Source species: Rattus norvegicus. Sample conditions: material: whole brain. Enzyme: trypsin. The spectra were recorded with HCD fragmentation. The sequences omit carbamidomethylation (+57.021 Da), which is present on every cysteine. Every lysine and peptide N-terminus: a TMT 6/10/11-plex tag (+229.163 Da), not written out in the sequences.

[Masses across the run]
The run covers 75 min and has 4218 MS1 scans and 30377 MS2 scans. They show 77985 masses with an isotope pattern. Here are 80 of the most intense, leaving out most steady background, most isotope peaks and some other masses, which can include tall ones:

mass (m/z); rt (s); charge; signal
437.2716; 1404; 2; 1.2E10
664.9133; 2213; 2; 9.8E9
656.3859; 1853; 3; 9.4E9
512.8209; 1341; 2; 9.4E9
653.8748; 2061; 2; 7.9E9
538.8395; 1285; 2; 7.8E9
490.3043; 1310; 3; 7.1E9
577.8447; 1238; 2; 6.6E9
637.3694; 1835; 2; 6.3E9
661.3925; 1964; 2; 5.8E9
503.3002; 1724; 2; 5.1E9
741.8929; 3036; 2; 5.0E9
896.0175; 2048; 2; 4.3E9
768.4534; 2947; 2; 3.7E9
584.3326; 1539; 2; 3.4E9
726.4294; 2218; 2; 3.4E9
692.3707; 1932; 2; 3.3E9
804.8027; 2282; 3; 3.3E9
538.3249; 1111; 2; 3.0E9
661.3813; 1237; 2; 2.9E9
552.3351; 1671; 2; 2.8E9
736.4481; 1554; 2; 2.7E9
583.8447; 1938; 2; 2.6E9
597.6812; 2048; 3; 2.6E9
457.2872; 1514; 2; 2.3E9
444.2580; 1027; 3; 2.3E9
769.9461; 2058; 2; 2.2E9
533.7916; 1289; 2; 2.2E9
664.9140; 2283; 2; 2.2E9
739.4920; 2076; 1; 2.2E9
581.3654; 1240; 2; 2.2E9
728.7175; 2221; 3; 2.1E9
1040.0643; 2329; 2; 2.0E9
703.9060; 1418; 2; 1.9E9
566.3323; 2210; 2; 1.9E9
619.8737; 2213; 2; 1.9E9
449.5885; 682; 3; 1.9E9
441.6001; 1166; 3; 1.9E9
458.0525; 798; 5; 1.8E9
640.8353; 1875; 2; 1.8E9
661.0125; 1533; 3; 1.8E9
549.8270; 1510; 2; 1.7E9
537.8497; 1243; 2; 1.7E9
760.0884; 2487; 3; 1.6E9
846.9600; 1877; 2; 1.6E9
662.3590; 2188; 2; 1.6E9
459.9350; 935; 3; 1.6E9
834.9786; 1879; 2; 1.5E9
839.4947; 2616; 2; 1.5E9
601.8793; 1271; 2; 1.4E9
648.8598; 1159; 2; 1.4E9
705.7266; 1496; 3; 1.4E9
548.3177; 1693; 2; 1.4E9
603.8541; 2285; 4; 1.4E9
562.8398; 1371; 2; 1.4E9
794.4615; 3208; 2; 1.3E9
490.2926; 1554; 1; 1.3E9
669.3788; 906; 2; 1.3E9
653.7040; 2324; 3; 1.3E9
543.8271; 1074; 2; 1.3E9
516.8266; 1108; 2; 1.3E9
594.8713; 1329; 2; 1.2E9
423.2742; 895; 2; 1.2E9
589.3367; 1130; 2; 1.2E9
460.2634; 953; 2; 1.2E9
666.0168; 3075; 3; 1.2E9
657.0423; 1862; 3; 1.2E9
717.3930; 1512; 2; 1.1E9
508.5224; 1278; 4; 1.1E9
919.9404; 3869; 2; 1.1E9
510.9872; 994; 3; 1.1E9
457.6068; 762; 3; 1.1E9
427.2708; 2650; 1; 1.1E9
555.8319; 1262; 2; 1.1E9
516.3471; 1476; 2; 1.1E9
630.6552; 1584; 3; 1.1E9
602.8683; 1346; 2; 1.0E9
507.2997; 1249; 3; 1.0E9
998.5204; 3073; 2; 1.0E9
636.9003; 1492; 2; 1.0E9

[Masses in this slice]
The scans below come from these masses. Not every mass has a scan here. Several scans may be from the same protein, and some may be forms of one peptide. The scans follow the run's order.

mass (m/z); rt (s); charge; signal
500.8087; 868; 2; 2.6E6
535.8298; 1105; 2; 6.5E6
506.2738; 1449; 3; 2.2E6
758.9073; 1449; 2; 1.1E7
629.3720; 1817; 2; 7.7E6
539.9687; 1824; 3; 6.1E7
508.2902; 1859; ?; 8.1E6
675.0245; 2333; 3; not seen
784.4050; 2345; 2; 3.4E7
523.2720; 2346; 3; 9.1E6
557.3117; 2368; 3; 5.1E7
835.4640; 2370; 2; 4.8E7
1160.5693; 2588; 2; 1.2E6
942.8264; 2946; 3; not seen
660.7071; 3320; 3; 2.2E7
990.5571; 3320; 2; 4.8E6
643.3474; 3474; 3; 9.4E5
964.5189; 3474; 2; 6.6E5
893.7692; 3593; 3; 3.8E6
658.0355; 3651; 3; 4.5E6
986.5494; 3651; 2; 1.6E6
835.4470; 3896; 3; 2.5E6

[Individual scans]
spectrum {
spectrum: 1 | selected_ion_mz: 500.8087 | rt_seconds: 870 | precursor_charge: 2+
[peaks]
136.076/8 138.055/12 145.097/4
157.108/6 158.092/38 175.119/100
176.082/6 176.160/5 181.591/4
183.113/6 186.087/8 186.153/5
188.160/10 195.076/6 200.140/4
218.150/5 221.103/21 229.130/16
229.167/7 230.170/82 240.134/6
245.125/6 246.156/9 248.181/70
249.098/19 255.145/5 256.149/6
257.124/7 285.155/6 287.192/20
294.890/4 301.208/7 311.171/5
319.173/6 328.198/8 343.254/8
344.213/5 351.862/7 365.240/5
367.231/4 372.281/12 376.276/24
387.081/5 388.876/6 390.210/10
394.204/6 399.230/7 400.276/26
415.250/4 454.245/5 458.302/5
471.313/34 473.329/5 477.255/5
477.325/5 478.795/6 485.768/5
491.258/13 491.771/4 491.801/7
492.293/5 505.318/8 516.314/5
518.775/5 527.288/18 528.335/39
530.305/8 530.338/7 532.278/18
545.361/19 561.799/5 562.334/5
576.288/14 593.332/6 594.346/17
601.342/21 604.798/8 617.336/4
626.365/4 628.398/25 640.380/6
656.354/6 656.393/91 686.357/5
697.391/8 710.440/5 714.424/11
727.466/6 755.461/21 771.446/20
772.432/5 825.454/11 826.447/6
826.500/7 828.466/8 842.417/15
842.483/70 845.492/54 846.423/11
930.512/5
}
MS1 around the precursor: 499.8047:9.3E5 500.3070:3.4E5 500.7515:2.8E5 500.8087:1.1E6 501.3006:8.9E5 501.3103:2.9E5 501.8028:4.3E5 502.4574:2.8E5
Peptide call: GIAGQVAR
Estimated confidence: 0.99
Protein: cAMP and cAMP-inhibited cGMP 3',5'-cyclic phosphodiesterase 10A (Pde10a, Q9QYJ6)
Fragment matches: 175.119 -> y1, 246.156 -> y2, 530.305 -> y5, 601.342 -> y6, 714.424 -> y7, 287.192 -> b1, 400.276 -> b2, 471.313 -> b3, 528.335 -> b4, 656.393 -> b5, 755.461 -> b6, 826.500 -> b7, 157.108 -> y1-H2O, 158.092 -> y1-NH3, 229.130 -> y2-NH3, 328.198 -> y3-NH3, 372.281 -> a2, 628.398 -> a5, 727.466 -> a6, 491.801 -> precursor-H2O++, 492.293 -> precursor-NH3++, 257.124 -> internal AGQ, 285.155 -> internal GQV, 230.170 -> whole tag

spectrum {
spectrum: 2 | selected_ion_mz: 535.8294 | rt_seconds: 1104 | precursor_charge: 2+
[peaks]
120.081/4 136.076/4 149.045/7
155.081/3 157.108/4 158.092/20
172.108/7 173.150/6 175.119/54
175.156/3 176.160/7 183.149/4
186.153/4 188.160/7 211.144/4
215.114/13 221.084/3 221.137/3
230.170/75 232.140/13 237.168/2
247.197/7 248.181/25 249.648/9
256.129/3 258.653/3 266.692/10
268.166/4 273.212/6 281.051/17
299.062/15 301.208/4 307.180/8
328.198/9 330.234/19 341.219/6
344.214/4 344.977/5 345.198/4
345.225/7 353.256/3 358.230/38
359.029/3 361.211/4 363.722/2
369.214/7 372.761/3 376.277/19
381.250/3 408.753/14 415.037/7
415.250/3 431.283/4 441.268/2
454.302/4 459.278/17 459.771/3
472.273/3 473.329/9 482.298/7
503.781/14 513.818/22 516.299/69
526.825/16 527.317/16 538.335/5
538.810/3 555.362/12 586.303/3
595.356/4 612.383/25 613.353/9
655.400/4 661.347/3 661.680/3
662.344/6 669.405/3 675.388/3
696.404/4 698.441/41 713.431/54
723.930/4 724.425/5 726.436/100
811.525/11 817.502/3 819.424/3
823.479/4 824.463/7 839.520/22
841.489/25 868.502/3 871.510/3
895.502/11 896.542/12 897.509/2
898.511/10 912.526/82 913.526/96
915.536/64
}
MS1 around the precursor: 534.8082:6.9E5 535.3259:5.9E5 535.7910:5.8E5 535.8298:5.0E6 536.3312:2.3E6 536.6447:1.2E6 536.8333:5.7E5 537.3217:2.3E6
Peptide call: QTGPLIGR
Estimated confidence: 0.99
Protein: Teneurin transmembrane protein 1 (Tenm1, A0ABK0LR19)
Fragment matches: 175.119 -> y1, 232.140 -> y2, 345.225 -> y3, 555.362 -> y5, 612.383 -> y6, 713.431 -> y7, 358.230 -> b1, 459.278 -> b2, 516.299 -> b3, 613.353 -> b4, 726.436 -> b5, 839.520 -> b6, 896.542 -> b7, 157.108 -> y1-H2O, 158.092 -> y1-NH3, 215.114 -> y2-NH3, 328.198 -> y3-NH3, 538.335 -> y5-NH3, 595.356 -> y6-NH3, 696.404 -> y7-NH3, 441.268 -> b2-H2O, 330.234 -> a1, 431.283 -> a2, 698.441 -> a5, 811.525 -> a6, 526.825 -> precursor-H2O++, 527.317 -> precursor-NH3++, 155.081 -> internal GP, 183.149 -> internal PL-CO, 211.144 -> internal PL, 256.129 -> internal TGP, 268.166 -> internal GPL, 369.214 -> internal TGPL, 381.250 -> internal GPLI, 230.170 -> whole tag

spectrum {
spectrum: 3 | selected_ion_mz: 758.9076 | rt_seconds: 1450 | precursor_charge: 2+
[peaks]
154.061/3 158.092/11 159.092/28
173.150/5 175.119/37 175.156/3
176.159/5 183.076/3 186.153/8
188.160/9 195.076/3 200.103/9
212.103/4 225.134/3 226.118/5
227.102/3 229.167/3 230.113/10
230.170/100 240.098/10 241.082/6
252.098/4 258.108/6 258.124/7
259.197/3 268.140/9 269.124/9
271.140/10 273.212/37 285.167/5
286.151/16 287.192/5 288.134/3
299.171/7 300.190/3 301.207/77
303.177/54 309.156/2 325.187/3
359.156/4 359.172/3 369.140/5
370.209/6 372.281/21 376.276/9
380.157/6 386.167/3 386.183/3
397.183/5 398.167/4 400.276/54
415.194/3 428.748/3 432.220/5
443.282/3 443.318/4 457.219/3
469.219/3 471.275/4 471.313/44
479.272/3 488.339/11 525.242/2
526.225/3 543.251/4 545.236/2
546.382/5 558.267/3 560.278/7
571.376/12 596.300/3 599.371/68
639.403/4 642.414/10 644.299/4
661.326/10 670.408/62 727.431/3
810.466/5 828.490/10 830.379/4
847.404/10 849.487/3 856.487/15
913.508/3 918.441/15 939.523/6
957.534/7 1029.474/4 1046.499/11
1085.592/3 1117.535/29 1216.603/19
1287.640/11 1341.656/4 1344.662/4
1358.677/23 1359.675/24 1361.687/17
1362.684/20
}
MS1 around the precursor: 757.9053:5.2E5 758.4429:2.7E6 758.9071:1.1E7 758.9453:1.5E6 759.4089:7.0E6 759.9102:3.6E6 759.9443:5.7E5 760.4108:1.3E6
Peptide call: AVAQAWTQEQR
Estimated confidence: 0.99
Protein: Teneurin transmembrane protein 1 (Tenm1, A0ABK0LR19)
Fragment matches: 175.119 -> y1, 303.177 -> y2, 432.220 -> y3, 560.278 -> y4, 661.326 -> y5, 847.404 -> y6, 918.441 -> y7, 1046.499 -> y8, 1117.535 -> y9, 1216.603 -> y10, 301.207 -> b1, 400.276 -> b2, 471.313 -> b3, 599.371 -> b4, 670.408 -> b5, 856.487 -> b6, 957.534 -> b7, 1085.592 -> b8, 158.092 -> y1-NH3, 285.167 -> y2-H2O, 286.151 -> y2-NH3, 415.194 -> y3-NH3, 543.251 -> y4-NH3, 644.299 -> y5-NH3, 830.379 -> y6-NH3, 1029.474 -> y8-NH3, 939.523 -> b7-H2O, 273.212 -> a1, 372.281 -> a2, 443.318 -> a3, 571.376 -> a4, 642.414 -> a5, 828.490 -> a6, 200.103 -> internal AQ, 212.103 -> internal TQ-H2O, 230.113 -> internal TQ, 240.098 -> internal QE-H2O, 258.108 -> internal QE, 258.124 -> internal AW, 271.140 -> internal AQA, 288.134 -> internal WT, 299.171 -> internal VAQ, 359.156 -> internal TQE, 359.172 -> internal AWT, 370.209 -> internal VAQA, 386.167 -> internal QEQ, 386.183 -> internal QAW, 457.219 -> internal AQAW, 545.236 -> internal WTQE, 159.092 -> immonium W, 230.170 -> whole tag

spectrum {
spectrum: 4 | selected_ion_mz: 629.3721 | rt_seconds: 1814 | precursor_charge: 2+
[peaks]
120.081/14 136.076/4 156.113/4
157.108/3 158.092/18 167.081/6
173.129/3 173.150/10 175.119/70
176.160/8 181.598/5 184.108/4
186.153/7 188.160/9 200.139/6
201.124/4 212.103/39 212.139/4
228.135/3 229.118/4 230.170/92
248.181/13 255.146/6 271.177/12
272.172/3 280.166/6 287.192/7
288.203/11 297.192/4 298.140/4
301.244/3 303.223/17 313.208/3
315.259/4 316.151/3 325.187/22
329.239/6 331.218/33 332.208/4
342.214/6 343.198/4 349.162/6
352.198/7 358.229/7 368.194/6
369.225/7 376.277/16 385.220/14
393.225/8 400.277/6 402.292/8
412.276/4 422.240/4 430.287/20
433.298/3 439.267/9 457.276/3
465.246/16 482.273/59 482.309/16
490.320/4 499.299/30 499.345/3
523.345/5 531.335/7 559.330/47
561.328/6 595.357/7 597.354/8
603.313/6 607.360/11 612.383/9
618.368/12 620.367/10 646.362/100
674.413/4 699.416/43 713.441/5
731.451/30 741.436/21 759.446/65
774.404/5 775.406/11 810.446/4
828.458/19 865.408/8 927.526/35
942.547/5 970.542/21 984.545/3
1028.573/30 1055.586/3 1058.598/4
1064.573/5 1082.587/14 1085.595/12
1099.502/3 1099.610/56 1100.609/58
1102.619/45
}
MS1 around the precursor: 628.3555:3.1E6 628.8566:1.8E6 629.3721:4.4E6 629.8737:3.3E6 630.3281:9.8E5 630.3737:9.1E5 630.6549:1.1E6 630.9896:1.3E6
Peptide call: TVESLPNLR
Estimated confidence: 0.99
Protein: Leucine-rich repeat neuronal protein 1 (Lrrn1, Q32Q07)
Fragment matches: 175.119 -> y1, 288.203 -> y2, 499.299 -> y4, 612.383 -> y5, 699.416 -> y6, 828.458 -> y7, 927.526 -> y8, 331.218 -> b1, 430.287 -> b2, 559.330 -> b3, 646.362 -> b4, 759.446 -> b5, 970.542 -> b7, 157.108 -> y1-H2O, 158.092 -> y1-NH3, 271.177 -> y2-NH3, 385.220 -> y3-NH3, 482.273 -> y4-NH3, 595.357 -> y5-NH3, 810.446 -> y7-H2O, 412.276 -> b2-H2O, 741.436 -> b5-H2O, 303.223 -> a1, 402.292 -> a2, 531.335 -> a3, 618.368 -> a4, 731.451 -> a5, 942.547 -> a7, 620.367 -> precursor-H2O++, 173.129 -> internal SL-CO, 184.108 -> internal PN-CO, 200.139 -> internal NL-CO, 201.124 -> internal SL, 212.103 -> internal PN, 228.135 -> internal NL, 229.118 -> internal VE, 298.140 -> internal VES-H2O, 316.151 -> internal VES, 325.187 -> internal LPN, 230.170 -> whole tag

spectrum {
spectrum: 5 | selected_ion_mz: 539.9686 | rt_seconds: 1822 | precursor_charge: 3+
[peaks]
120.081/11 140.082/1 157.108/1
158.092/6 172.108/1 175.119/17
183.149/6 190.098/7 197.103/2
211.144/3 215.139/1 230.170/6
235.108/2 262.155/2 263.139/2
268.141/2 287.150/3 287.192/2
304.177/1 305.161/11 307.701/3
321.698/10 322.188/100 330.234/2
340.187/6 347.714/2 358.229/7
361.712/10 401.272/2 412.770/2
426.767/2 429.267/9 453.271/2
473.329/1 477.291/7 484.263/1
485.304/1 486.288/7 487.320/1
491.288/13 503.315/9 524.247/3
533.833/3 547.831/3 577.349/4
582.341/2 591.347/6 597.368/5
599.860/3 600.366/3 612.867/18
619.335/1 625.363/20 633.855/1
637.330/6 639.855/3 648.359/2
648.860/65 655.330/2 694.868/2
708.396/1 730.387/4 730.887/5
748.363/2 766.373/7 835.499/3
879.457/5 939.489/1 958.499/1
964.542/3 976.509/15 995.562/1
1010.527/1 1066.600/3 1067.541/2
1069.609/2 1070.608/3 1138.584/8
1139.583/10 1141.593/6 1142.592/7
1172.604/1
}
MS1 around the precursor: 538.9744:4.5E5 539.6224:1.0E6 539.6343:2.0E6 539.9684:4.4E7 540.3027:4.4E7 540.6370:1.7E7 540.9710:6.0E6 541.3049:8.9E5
Peptide call: GAAGRPLELSDFR
Estimated confidence: 0.99
Protein: Lamina-associated polypeptide 2, isoform beta (Tmpo, Q62733)
Fragment matches: 175.119 -> y1, 322.188 -> y2, 524.247 -> y4, 637.330 -> y5, 766.373 -> y6, 879.457 -> y7, 976.509 -> y8, 287.192 -> b1, 358.229 -> b2, 429.267 -> b3, 486.288 -> b4, 321.698 -> b5++, 426.767 -> b7++, 491.288 -> b8++, 547.831 -> b9++, 591.347 -> b10++, 648.860 -> b11++, 157.108 -> y1-H2O, 158.092 -> y1-NH3, 304.177 -> y2-H2O, 305.161 -> y2-NH3, 748.363 -> y6-H2O, 958.499 -> y8-H2O, 1172.604 -> y10-NH3, 625.363 -> b5-NH3, 361.712 -> b6-NH3++, 835.499 -> b7-NH3, 964.542 -> b8-NH3, 582.341 -> b10-H2O++, 639.855 -> b11-H2O++, 330.234 -> a2, 401.272 -> a3, 183.149 -> internal PL-CO, 211.144 -> internal PL, 340.187 -> internal PLE, 453.271 -> internal PLEL, 655.330 -> internal PLELSD, 120.081 -> immonium F, 230.170 -> whole tag

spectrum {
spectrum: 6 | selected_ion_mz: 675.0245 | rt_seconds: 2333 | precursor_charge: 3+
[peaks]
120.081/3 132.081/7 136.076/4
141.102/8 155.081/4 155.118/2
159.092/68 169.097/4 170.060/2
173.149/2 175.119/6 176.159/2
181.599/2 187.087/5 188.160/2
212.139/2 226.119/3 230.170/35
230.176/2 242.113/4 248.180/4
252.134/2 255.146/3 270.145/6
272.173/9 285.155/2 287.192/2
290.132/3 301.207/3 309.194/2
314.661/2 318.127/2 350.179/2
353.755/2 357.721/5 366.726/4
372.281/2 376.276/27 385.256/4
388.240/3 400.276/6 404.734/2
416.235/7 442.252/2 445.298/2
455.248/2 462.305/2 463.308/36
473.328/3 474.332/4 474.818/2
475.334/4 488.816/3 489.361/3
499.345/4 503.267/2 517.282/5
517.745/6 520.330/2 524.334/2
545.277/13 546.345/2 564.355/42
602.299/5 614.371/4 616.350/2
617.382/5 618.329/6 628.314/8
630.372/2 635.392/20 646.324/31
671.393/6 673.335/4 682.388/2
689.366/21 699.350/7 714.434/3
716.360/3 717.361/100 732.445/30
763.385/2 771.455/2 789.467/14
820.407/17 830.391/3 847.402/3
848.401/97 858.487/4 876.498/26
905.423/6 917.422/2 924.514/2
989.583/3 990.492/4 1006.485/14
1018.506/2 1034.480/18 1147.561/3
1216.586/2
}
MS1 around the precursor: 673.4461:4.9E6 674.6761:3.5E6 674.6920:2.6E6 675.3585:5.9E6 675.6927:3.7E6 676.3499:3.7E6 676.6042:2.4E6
Peptide call: GEETAMWISGPATSK
Estimated confidence: 0.99
Protein: cAMP and cAMP-inhibited cGMP 3',5'-cyclic phosphodiesterase 10A (Pde10a, Q9QYJ6)
Fragment matches: 376.276 -> y1, 463.308 -> y2, 564.355 -> y3, 635.392 -> y4, 732.445 -> y5, 366.726 -> y5++, 789.467 -> y6, 876.498 -> y7, 989.583 -> y8, 689.366 -> y11++, 287.192 -> b1, 416.235 -> b2, 545.277 -> b3, 646.324 -> b4, 717.361 -> b5, 848.401 -> b6, 1034.480 -> b7, 1147.561 -> b8, 445.298 -> y2-H2O, 546.345 -> y3-H2O, 617.382 -> y4-H2O, 309.194 -> y4-H2O++, 714.434 -> y5-H2O, 357.721 -> y5-H2O++, 771.455 -> y6-H2O, 858.487 -> y7-H2O, 628.314 -> b4-H2O, 699.350 -> b5-H2O, 830.391 -> b6-H2O, 1216.586 -> b9-H2O, 388.240 -> a2, 517.282 -> a3, 618.329 -> a4, 820.407 -> a6, 1006.485 -> a7, 141.102 -> internal PA-CO, 155.081 -> internal GP, 169.097 -> internal PA, 226.119 -> internal GPA, 242.113 -> internal SGP, 252.134 -> internal PAT-H2O, 270.145 -> internal PAT, 290.132 -> internal MW-CO, 318.127 -> internal MW, 159.092 -> immonium W, 230.170 -> whole tag

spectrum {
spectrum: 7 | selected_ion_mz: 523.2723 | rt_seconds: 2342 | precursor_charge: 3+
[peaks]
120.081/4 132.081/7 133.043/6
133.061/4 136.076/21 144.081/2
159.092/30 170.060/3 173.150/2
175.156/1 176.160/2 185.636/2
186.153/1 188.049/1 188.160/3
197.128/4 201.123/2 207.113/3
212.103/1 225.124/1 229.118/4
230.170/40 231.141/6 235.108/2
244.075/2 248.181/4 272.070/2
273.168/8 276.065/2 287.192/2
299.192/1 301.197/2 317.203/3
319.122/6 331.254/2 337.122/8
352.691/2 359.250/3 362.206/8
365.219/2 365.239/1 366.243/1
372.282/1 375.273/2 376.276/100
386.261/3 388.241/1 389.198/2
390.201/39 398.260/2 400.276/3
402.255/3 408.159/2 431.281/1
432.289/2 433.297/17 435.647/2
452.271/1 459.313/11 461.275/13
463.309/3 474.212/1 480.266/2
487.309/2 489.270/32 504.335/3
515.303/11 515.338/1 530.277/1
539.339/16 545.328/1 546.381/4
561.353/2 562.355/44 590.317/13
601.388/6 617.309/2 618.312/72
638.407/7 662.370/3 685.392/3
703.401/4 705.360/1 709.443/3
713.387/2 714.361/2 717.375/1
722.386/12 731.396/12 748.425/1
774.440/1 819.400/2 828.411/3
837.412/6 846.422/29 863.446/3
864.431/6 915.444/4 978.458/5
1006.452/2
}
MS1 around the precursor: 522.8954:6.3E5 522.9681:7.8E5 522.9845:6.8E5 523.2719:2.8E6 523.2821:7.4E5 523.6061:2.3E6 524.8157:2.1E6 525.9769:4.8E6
Peptide call: CVELDCWK
Estimated confidence: 0.99
Protein: 1-phosphatidylinositol 4,5-bisphosphate phosphodiesterase beta-1 (Plcb1, P10687) (or a close relative)
Fragment matches: 376.276 -> y1, 562.355 -> y2, 722.386 -> y3, 837.412 -> y4, 390.201 -> b1, 489.270 -> b2, 618.312 -> b3, 731.396 -> b4, 846.422 -> b5, 1006.452 -> b6, 359.250 -> y1-NH3, 545.328 -> y2-NH3, 273.168 -> y2-NH3++, 705.360 -> y3-NH3, 819.400 -> y4-H2O, 713.387 -> b4-H2O, 828.411 -> b5-H2O, 362.206 -> a1, 461.275 -> a2, 590.317 -> a3, 703.401 -> a4, 978.458 -> a6, 201.123 -> internal VE-CO, 229.118 -> internal VE, 276.065 -> internal DC, 133.043 -> immonium C(cam), 159.092 -> immonium W, 230.170 -> whole tag

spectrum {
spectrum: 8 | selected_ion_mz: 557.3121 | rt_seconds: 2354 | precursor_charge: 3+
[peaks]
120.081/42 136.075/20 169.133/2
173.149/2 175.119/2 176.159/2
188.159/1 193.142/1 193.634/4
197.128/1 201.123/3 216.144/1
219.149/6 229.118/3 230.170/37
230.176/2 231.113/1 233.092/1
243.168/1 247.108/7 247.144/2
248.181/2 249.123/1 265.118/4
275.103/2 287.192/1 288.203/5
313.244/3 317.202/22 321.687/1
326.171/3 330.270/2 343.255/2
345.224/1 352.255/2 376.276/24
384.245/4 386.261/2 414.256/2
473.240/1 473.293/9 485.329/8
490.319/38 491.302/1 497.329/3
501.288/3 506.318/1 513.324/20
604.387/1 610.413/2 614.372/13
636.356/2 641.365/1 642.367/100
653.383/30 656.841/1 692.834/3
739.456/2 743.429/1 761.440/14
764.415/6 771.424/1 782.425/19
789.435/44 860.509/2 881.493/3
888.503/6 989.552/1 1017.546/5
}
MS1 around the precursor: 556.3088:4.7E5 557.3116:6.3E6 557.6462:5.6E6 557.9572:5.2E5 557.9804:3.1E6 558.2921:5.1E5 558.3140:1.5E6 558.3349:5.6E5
Peptide call: SPVEFVEYNK
Estimated confidence: 0.99
Protein: 1-phosphatidylinositol 4,5-bisphosphate phosphodiesterase beta-1 (Plcb1, P10687)
Fragment matches: 376.276 -> y1, 490.319 -> y2, 653.383 -> y3, 782.425 -> y4, 881.493 -> y5, 317.202 -> b1, 414.256 -> b2, 513.324 -> b3, 642.367 -> b4, 789.435 -> b5, 888.503 -> b6, 1017.546 -> b7, 473.293 -> y2-NH3, 636.356 -> y3-NH3, 764.415 -> y4-H2O, 771.424 -> b5-H2O, 386.261 -> a2, 485.329 -> a3, 614.372 -> a4, 761.440 -> a5, 860.509 -> a6, 989.552 -> a7, 169.133 -> internal PV-CO, 197.128 -> internal PV, 201.123 -> internal VE-CO, 219.149 -> internal FV-CO, 229.118 -> internal VE, 247.144 -> internal FV, 326.171 -> internal PVE, 473.240 -> internal PVEF, 120.081 -> immonium F, 136.075 -> immonium Y, 230.170 -> whole tag

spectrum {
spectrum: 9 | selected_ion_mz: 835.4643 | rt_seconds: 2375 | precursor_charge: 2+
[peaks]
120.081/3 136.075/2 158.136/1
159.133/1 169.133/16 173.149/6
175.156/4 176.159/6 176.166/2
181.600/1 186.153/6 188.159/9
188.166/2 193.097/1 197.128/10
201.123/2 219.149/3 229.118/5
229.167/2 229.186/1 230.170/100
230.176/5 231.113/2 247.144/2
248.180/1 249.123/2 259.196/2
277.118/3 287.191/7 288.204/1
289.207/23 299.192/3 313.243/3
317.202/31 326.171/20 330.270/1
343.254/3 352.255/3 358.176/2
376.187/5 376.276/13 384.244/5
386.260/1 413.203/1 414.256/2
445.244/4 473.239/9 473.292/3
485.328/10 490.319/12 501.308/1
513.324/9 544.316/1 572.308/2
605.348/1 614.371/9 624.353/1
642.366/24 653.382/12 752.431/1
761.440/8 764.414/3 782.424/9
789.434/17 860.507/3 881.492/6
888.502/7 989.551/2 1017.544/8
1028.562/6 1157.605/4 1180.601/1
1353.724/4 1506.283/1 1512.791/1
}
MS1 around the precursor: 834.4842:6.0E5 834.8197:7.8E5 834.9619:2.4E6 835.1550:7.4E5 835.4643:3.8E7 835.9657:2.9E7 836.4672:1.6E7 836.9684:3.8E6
The same neutral mass as scan 8, in a different charge state and at about the same time. Recurring here: scan 8's b5, b6, b7, y1, y2, y3, y4 and y5.
Peptide call: SPVEFVEYNK
Estimated confidence: 0.99
Protein: 1-phosphatidylinositol 4,5-bisphosphate phosphodiesterase beta-1 (Plcb1, P10687)
Fragment matches: 376.276 -> y1, 490.319 -> y2, 653.382 -> y3, 782.424 -> y4, 881.492 -> y5, 1028.562 -> y6, 1157.605 -> y7, 1353.724 -> y9, 317.202 -> b1, 414.256 -> b2, 513.324 -> b3, 642.366 -> b4, 789.434 -> b5, 888.502 -> b6, 1017.544 -> b7, 1180.601 -> b8, 473.292 -> y2-NH3, 764.414 -> y4-H2O, 624.353 -> b4-H2O, 289.207 -> a1, 386.260 -> a2, 485.328 -> a3, 614.371 -> a4, 761.440 -> a5, 860.507 -> a6, 989.551 -> a7, 169.133 -> internal PV-CO, 197.128 -> internal PV, 201.123 -> internal VE-CO, 219.149 -> internal FV-CO, 229.118 -> internal VE, 247.144 -> internal FV, 249.123 -> internal EF-CO, 277.118 -> internal EF, 326.171 -> internal PVE, 358.176 -> internal VEF-H2O, 376.187 -> internal VEF, 473.239 -> internal PVEF, 572.308 -> internal PVEFV, 120.081 -> immonium F, 136.075 -> immonium Y, 230.170 -> whole tag

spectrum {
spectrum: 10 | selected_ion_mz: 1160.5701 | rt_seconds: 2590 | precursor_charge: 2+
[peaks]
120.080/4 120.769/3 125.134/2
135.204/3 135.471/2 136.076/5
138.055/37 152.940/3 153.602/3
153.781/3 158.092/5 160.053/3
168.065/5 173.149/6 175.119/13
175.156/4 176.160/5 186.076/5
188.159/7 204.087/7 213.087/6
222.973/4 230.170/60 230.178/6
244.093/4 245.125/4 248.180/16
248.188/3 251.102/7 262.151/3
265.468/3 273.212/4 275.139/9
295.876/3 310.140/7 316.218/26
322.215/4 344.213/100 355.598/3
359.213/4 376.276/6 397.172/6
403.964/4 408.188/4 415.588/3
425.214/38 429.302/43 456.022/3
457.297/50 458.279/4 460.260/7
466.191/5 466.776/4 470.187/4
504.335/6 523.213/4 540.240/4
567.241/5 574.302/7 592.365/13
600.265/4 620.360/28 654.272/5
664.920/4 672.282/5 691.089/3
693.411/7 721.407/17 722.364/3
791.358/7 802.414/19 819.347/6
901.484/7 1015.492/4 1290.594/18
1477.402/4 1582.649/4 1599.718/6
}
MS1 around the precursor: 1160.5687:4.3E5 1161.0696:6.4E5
Peptide call: NIYTPPDSSTSFIQDYSR
Estimated confidence: 0.99
Protein: Teneurin transmembrane protein 1 (Tenm1, A0ABK0LR19)
Fragment matches: 175.119 -> y1, 262.151 -> y2, 425.214 -> y3, 540.240 -> y4, 1015.492 -> y8, 1290.594 -> y11, 1599.718 -> y14, 344.213 -> b1, 457.297 -> b2, 620.360 -> b3, 721.407 -> b4, 158.092 -> y1-NH3, 245.125 -> y2-NH3, 408.188 -> y3-NH3, 523.213 -> y4-NH3, 791.358 -> y14-H2O++, 316.218 -> a1, 429.302 -> a2, 592.365 -> a3, 693.411 -> a4, 213.087 -> internal PD, 244.093 -> internal QD, 251.102 -> internal YS, 310.140 -> internal PPD, 397.172 -> internal PPDS, 120.080 -> immonium F, 136.076 -> immonium Y, 230.170 -> whole tag

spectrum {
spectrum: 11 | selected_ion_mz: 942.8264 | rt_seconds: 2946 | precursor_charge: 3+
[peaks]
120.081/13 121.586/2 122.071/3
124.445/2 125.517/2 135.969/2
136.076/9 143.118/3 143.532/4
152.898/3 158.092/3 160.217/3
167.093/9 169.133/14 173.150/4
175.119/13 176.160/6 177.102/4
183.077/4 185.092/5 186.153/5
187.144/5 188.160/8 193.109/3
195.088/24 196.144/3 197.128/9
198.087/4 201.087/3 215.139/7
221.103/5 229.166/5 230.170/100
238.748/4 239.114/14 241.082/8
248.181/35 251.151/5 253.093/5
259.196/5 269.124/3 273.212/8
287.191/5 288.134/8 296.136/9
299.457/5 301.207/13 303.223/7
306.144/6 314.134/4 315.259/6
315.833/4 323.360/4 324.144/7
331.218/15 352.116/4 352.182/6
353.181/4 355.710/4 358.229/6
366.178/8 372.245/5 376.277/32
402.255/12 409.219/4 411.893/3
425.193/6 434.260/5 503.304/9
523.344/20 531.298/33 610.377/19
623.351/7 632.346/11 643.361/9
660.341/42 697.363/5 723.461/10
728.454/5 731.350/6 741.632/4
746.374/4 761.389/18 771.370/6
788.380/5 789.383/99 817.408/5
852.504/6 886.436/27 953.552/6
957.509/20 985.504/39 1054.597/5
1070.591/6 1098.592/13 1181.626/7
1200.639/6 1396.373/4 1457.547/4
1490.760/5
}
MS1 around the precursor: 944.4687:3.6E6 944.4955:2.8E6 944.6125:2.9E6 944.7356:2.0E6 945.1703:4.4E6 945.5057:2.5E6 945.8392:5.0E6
Peptide call: TAEEEPVITHGFTMTTEISFK
Estimated confidence: 0.99
Protein: 1-phosphatidylinositol 4,5-bisphosphate phosphodiesterase beta-1 (Plcb1, P10687)
Fragment matches: 376.277 -> y1, 523.344 -> y2, 610.377 -> y3, 723.461 -> y4, 852.504 -> y5, 953.552 -> y6, 1054.597 -> y7, 331.218 -> b1, 402.255 -> b2, 531.298 -> b3, 660.341 -> b4, 789.383 -> b5, 886.436 -> b6, 985.504 -> b7, 1098.592 -> b8, 697.363 -> b11++, 771.370 -> b5-H2O, 1181.626 -> b9-H2O, 303.223 -> a1, 503.304 -> a3, 632.346 -> a4, 761.389 -> a5, 957.509 -> a7, 1070.591 -> a8, 167.093 -> internal HG-CO, 169.133 -> internal PV-CO, 183.077 -> internal AE-H2O, 187.144 -> internal IT-CO, 195.088 -> internal HG, 197.128 -> internal PV, 201.087 -> internal AE, 215.139 -> internal IT, 221.103 -> internal TH-H2O, 239.114 -> internal TH, 288.134 -> internal GFT-H2O, 296.136 -> internal THG, 306.144 -> internal GFT, 409.219 -> internal ITHG, 120.081 -> immonium F, 230.170 -> whole tag

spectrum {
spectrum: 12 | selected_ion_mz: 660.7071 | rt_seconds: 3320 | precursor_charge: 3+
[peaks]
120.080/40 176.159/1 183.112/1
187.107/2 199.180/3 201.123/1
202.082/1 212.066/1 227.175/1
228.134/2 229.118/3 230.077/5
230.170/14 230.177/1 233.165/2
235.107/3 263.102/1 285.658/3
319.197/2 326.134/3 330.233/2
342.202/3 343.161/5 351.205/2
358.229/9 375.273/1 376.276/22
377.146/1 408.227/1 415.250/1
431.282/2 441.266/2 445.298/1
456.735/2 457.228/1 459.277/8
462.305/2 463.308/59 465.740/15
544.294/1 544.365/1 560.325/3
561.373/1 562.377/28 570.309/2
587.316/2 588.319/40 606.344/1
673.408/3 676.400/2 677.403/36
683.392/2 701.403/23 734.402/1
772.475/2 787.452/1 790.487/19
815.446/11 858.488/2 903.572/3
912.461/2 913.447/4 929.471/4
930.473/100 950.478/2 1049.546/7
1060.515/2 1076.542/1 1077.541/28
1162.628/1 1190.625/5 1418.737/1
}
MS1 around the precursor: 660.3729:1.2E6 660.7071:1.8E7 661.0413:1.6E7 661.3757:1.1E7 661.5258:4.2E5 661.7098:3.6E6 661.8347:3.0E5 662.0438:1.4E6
Peptide call: QTELNDFLLDVSK
Estimated confidence: 0.99
Protein: cAMP and cAMP-inhibited cGMP 3',5'-cyclic phosphodiesterase 10A (Pde10a, Q9QYJ6)
Fragment matches: 376.276 -> y1, 463.308 -> y2, 562.377 -> y3, 677.403 -> y4, 790.487 -> y5, 903.572 -> y6, 358.229 -> b1, 459.277 -> b2, 588.319 -> b3, 701.403 -> b4, 815.446 -> b5, 930.473 -> b6, 1077.541 -> b7, 1190.625 -> b8, 1418.737 -> b10, 445.298 -> y2-H2O, 544.365 -> y3-H2O, 772.475 -> y5-H2O, 441.266 -> b2-H2O, 570.309 -> b3-H2O, 683.392 -> b4-H2O, 912.461 -> b6-H2O, 913.447 -> b6-NH3, 1060.515 -> b7-NH3, 330.233 -> a1, 431.282 -> a2, 560.325 -> a3, 673.408 -> a4, 787.452 -> a5, 1049.546 -> a7, 1162.628 -> a8, 187.107 -> internal VS, 199.180 -> internal LL-CO, 201.123 -> internal LD-CO, 202.082 -> internal ND-CO, 227.175 -> internal LL, 228.134 -> internal LN, 229.118 -> internal LD, 230.077 -> internal ND, 235.107 -> internal DF-CO, 263.102 -> internal DF, 342.202 -> internal LLD, 343.161 -> internal LND, 377.146 -> internal NDF, 120.080 -> immonium F, 230.170 -> whole tag

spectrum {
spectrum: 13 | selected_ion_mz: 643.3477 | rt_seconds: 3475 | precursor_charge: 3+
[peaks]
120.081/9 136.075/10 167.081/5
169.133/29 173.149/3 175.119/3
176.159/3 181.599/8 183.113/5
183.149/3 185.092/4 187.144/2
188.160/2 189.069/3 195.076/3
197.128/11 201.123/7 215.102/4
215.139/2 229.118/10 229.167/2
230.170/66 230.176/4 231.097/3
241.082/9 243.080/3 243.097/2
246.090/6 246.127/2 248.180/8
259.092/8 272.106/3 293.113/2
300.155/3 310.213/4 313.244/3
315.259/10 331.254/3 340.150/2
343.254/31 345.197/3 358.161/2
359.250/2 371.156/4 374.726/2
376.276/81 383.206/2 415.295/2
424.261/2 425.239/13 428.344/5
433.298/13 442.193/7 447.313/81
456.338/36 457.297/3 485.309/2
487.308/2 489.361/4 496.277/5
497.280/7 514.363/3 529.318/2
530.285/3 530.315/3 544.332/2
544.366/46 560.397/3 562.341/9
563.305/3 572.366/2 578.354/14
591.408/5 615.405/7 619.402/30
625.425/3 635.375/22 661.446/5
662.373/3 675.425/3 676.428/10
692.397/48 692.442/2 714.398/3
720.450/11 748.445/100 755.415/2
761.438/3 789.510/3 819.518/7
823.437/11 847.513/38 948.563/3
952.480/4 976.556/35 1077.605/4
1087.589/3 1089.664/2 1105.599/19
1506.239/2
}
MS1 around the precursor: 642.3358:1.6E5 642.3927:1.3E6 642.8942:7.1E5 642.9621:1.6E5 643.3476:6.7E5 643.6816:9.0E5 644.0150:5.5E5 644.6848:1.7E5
Peptide call: LIYEVEEMGGMAK
Estimated confidence: 0.99
Protein: Methylmalonyl-CoA mutase, mitochondrial (Mmut, D3ZKG1)
Fragment matches: 376.276 -> y1, 447.313 -> y2, 578.354 -> y3, 635.375 -> y4, 692.397 -> y5, 823.437 -> y6, 952.480 -> y7, 343.254 -> b1, 456.338 -> b2, 619.402 -> b3, 748.445 -> b4, 847.513 -> b5, 976.556 -> b6, 1105.599 -> b7, 359.250 -> y1-NH3, 1087.589 -> b7-H2O, 315.259 -> a1, 428.344 -> a2, 591.408 -> a3, 720.450 -> a4, 819.518 -> a5, 948.563 -> a6, 1077.605 -> a7, 189.069 -> internal MG, 201.123 -> internal EV-CO, 229.118 -> internal EV, 231.097 -> internal EE-CO, 241.082 -> internal EE-H2O, 246.090 -> internal MGG, 259.092 -> internal EE, 293.113 -> internal YE, 340.150 -> internal EVE-H2O, 358.161 -> internal EVE, 136.075 -> immonium Y, 230.170 -> whole tag

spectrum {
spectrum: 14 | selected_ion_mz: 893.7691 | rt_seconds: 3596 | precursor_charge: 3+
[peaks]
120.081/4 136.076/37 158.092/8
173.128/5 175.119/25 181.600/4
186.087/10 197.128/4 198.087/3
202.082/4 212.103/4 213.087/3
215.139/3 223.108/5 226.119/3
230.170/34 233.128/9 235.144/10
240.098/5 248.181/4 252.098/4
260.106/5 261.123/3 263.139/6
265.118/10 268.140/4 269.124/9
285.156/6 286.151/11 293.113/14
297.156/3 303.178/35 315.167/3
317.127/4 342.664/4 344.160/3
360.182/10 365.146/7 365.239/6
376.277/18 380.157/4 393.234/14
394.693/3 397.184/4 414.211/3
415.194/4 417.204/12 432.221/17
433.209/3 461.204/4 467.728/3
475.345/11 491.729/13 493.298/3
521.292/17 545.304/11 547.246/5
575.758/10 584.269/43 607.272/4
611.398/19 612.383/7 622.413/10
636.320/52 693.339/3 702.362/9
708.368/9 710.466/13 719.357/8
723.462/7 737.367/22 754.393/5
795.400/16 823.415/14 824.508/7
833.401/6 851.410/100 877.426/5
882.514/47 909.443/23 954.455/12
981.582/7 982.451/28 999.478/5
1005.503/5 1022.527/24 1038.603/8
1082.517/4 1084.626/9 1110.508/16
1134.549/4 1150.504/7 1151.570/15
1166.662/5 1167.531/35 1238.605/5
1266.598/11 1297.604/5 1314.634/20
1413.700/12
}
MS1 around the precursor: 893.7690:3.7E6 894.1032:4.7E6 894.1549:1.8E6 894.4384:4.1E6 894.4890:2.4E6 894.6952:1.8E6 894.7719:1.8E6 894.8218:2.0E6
Peptide call: YQDTNMQGVVYELNSYIEQR
Estimated confidence: 0.99
Protein: cAMP and cAMP-inhibited cGMP 3',5'-cyclic phosphodiesterase 10A (Pde10a, Q9QYJ6)
Fragment matches: 175.119 -> y1, 303.178 -> y2, 432.221 -> y3, 545.304 -> y4, 708.368 -> y5, 795.400 -> y6, 909.443 -> y7, 1022.527 -> y8, 1151.570 -> y9, 1314.634 -> y10, 1413.700 -> y11, 393.234 -> b1, 521.292 -> b2, 636.320 -> b3, 737.367 -> b4, 851.410 -> b5, 982.451 -> b6, 1110.508 -> b7, 1167.531 -> b8, 1266.598 -> b9, 158.092 -> y1-NH3, 286.151 -> y2-NH3, 414.211 -> y3-H2O, 415.194 -> y3-NH3, 1005.503 -> y8-NH3, 1134.549 -> y9-NH3, 1297.604 -> y10-NH3, 719.357 -> b4-H2O, 833.401 -> b5-H2O, 1150.504 -> b8-NH3, 365.239 -> a1, 493.298 -> a2, 823.415 -> a5, 954.455 -> a6, 1082.517 -> a7, 1238.605 -> a9, 186.087 -> internal QG, 202.082 -> internal NS, 235.144 -> internal VY-CO, 260.106 -> internal MQ, 263.139 -> internal VY, 265.118 -> internal YE-CO, 285.156 -> internal QGV, 293.113 -> internal YE, 297.156 -> internal LNS-H2O, 315.167 -> internal LNS, 317.127 -> internal MQG, 365.146 -> internal NSY, 136.076 -> immonium Y, 230.170 -> whole tag

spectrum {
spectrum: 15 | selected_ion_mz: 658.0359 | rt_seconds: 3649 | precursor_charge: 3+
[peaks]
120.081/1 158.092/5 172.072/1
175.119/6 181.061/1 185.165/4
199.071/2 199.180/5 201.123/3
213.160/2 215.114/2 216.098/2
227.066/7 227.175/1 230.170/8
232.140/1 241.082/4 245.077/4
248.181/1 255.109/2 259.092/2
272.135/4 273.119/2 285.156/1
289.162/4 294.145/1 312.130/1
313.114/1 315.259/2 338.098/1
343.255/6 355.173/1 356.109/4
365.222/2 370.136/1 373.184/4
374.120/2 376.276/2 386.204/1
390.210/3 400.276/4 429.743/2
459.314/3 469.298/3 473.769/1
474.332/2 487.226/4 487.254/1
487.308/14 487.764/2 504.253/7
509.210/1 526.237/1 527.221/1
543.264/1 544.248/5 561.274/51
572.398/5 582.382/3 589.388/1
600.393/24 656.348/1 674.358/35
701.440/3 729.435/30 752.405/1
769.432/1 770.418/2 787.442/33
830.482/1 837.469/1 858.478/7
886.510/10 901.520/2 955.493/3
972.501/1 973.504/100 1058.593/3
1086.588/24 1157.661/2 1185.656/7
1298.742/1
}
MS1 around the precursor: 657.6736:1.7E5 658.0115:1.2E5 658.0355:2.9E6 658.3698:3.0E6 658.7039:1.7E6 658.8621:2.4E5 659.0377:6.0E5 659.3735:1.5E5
Peptide call: LGSLEEDLVLIGNTGGR
Estimated confidence: 0.99
Protein: Teneurin transmembrane protein 1 (Tenm1, A0ABK0LR19)
Fragment matches: 175.119 -> y1, 232.140 -> y2, 289.162 -> y3, 390.210 -> y4, 504.253 -> y5, 561.274 -> y6, 674.358 -> y7, 787.442 -> y8, 886.510 -> y9, 343.255 -> b1, 400.276 -> b2, 487.308 -> b3, 600.393 -> b4, 729.435 -> b5, 858.478 -> b6, 973.504 -> b7, 1086.588 -> b8, 1185.656 -> b9, 1298.742 -> b10, 158.092 -> y1-NH3, 215.114 -> y2-NH3, 272.135 -> y3-NH3, 373.184 -> y4-NH3, 487.226 -> y5-NH3, 543.264 -> y6-H2O, 544.248 -> y6-NH3, 656.348 -> y7-H2O, 769.432 -> y8-H2O, 770.418 -> y8-NH3, 469.298 -> b3-H2O, 582.382 -> b4-H2O, 955.493 -> b7-H2O, 315.259 -> a1, 459.314 -> a3, 572.398 -> a4, 701.440 -> a5, 830.482 -> a6, 1058.593 -> a8, 1157.661 -> a9, 172.072 -> internal GN, 185.165 -> internal LV-CO, 199.180 -> internal LI-CO, 201.123 -> internal SL, 213.160 -> internal LV, 216.098 -> internal NT, 227.066 -> internal ED-H2O, 227.175 -> internal LI, 241.082 -> internal EE-H2O, 245.077 -> internal ED, 255.109 -> internal GNT-H2O, 259.092 -> internal EE, 273.119 -> internal GNT, 285.156 -> internal IGN, 356.109 -> internal EED-H2O, 374.120 -> internal EED, 386.204 -> internal IGNT, 230.170 -> whole tag

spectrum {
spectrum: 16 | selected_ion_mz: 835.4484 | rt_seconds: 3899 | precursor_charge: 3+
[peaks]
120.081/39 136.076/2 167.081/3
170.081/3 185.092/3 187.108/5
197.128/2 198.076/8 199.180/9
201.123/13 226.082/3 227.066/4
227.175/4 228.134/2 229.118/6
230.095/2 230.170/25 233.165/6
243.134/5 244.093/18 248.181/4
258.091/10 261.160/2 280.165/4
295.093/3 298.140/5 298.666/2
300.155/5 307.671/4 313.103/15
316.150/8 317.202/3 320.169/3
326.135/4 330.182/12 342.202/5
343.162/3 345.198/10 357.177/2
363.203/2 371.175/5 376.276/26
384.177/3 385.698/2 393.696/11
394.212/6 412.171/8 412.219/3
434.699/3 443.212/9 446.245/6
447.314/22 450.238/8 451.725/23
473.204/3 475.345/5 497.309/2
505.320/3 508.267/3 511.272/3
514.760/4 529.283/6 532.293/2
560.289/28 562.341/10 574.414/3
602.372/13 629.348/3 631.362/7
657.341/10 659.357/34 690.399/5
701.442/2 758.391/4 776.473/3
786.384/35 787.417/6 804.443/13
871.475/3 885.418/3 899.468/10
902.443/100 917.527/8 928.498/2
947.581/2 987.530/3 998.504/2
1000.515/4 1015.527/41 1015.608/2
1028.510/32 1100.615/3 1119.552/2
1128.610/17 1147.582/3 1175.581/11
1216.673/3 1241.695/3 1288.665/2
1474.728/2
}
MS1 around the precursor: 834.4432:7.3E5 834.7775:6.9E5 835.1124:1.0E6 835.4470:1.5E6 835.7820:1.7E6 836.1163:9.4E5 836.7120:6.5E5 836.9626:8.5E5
Peptide call: DPSQELEFIADILNQDAK
Estimated confidence: 0.99
Protein: Protein farnesyltransferase/geranylgeranyltransferase type-1 subunit alpha (Fnta, Q04631)
Fragment matches: 376.276 -> y1, 447.314 -> y2, 562.341 -> y3, 690.399 -> y4, 804.443 -> y5, 917.527 -> y6, 1216.673 -> y9, 659.357 -> y15+++, 345.198 -> b1, 529.283 -> b3, 657.341 -> b4, 786.384 -> b5, 899.468 -> b6, 1028.510 -> b7, 1175.581 -> b8, 1288.665 -> b9, 1474.728 -> b11, 787.417 -> y5-NH3, 394.212 -> y5-NH3++, 1128.610 -> y8-NH3, 511.272 -> b3-H2O, 317.202 -> a1, 629.348 -> a4, 758.391 -> a5, 871.475 -> a6, 1000.515 -> a7, 1147.582 -> a8, 300.155 -> internal IAD, 342.202 -> internal DIL, 120.081 -> immonium F, 230.170 -> whole tag

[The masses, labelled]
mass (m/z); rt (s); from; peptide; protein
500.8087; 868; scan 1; GIAGQVAR; Pde10a
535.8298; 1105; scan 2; QTGPLIGR; Tenm1
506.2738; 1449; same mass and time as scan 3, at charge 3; AVAQAWTQEQR; Tenm1
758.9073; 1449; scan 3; AVAQAWTQEQR; Tenm1
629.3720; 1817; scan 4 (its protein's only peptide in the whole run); TVESLPNLR; Lrrn1 (rests on one peptide)
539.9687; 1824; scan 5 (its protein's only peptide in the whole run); GAAGRPLELSDFR; Tmpo (rests on one peptide)
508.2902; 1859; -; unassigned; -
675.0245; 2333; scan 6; GEETAMWISGPATSK; Pde10a
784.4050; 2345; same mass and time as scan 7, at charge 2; CVELDCWK; Plcb1 (or a close relative)
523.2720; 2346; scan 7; CVELDCWK; Plcb1 (or a close relative)
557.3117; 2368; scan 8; SPVEFVEYNK; Plcb1
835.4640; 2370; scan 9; SPVEFVEYNK; Plcb1
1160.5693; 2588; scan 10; NIYTPPDSSTSFIQDYSR; Tenm1
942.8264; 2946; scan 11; TAEEEPVITHGFTMTTEISFK; Plcb1
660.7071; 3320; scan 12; QTELNDFLLDVSK; Pde10a
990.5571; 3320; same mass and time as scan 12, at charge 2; QTELNDFLLDVSK; Pde10a
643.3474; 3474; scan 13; LIYEVEEMGGMAK; Mmut
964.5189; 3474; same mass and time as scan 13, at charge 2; LIYEVEEMGGMAK; Mmut
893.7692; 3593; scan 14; YQDTNMQGVVYELNSYIEQR; Pde10a
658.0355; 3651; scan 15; LGSLEEDLVLIGNTGGR; Tenm1
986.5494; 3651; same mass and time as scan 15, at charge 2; LGSLEEDLVLIGNTGGR; Tenm1
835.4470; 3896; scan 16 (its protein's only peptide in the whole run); DPSQELEFIADILNQDAK; Fnta (rests on one peptide)

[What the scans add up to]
- Scans 1, 6, 12 and 14: 4 peptides of cAMP and cAMP-inhibited cGMP 3',5'-cyclic phosphodiesterase 10A (Pde10a, Q9QYJ6). These scans cover residues 76-95, 256-268, 339-346 and 768-782 of its 794 residues.
- Scans 2, 3, 10 and 15: 4 peptides of Teneurin transmembrane protein 1 (Tenm1, A0ABK0LR19). These scans cover residues 1971-1988, 2053-2060, 2614-2630 and 2690-2700 of its 2761 residues.
- Scans 7, 8, 9 and 11: 3 peptides of 1-phosphatidylinositol 4,5-bisphosphate phosphodiesterase beta-1 (Plcb1, P10687). These scans cover residues 359-366, 369-389 and 582-591 of its 1216 residues. 1 of the peptides could also come from a close relative.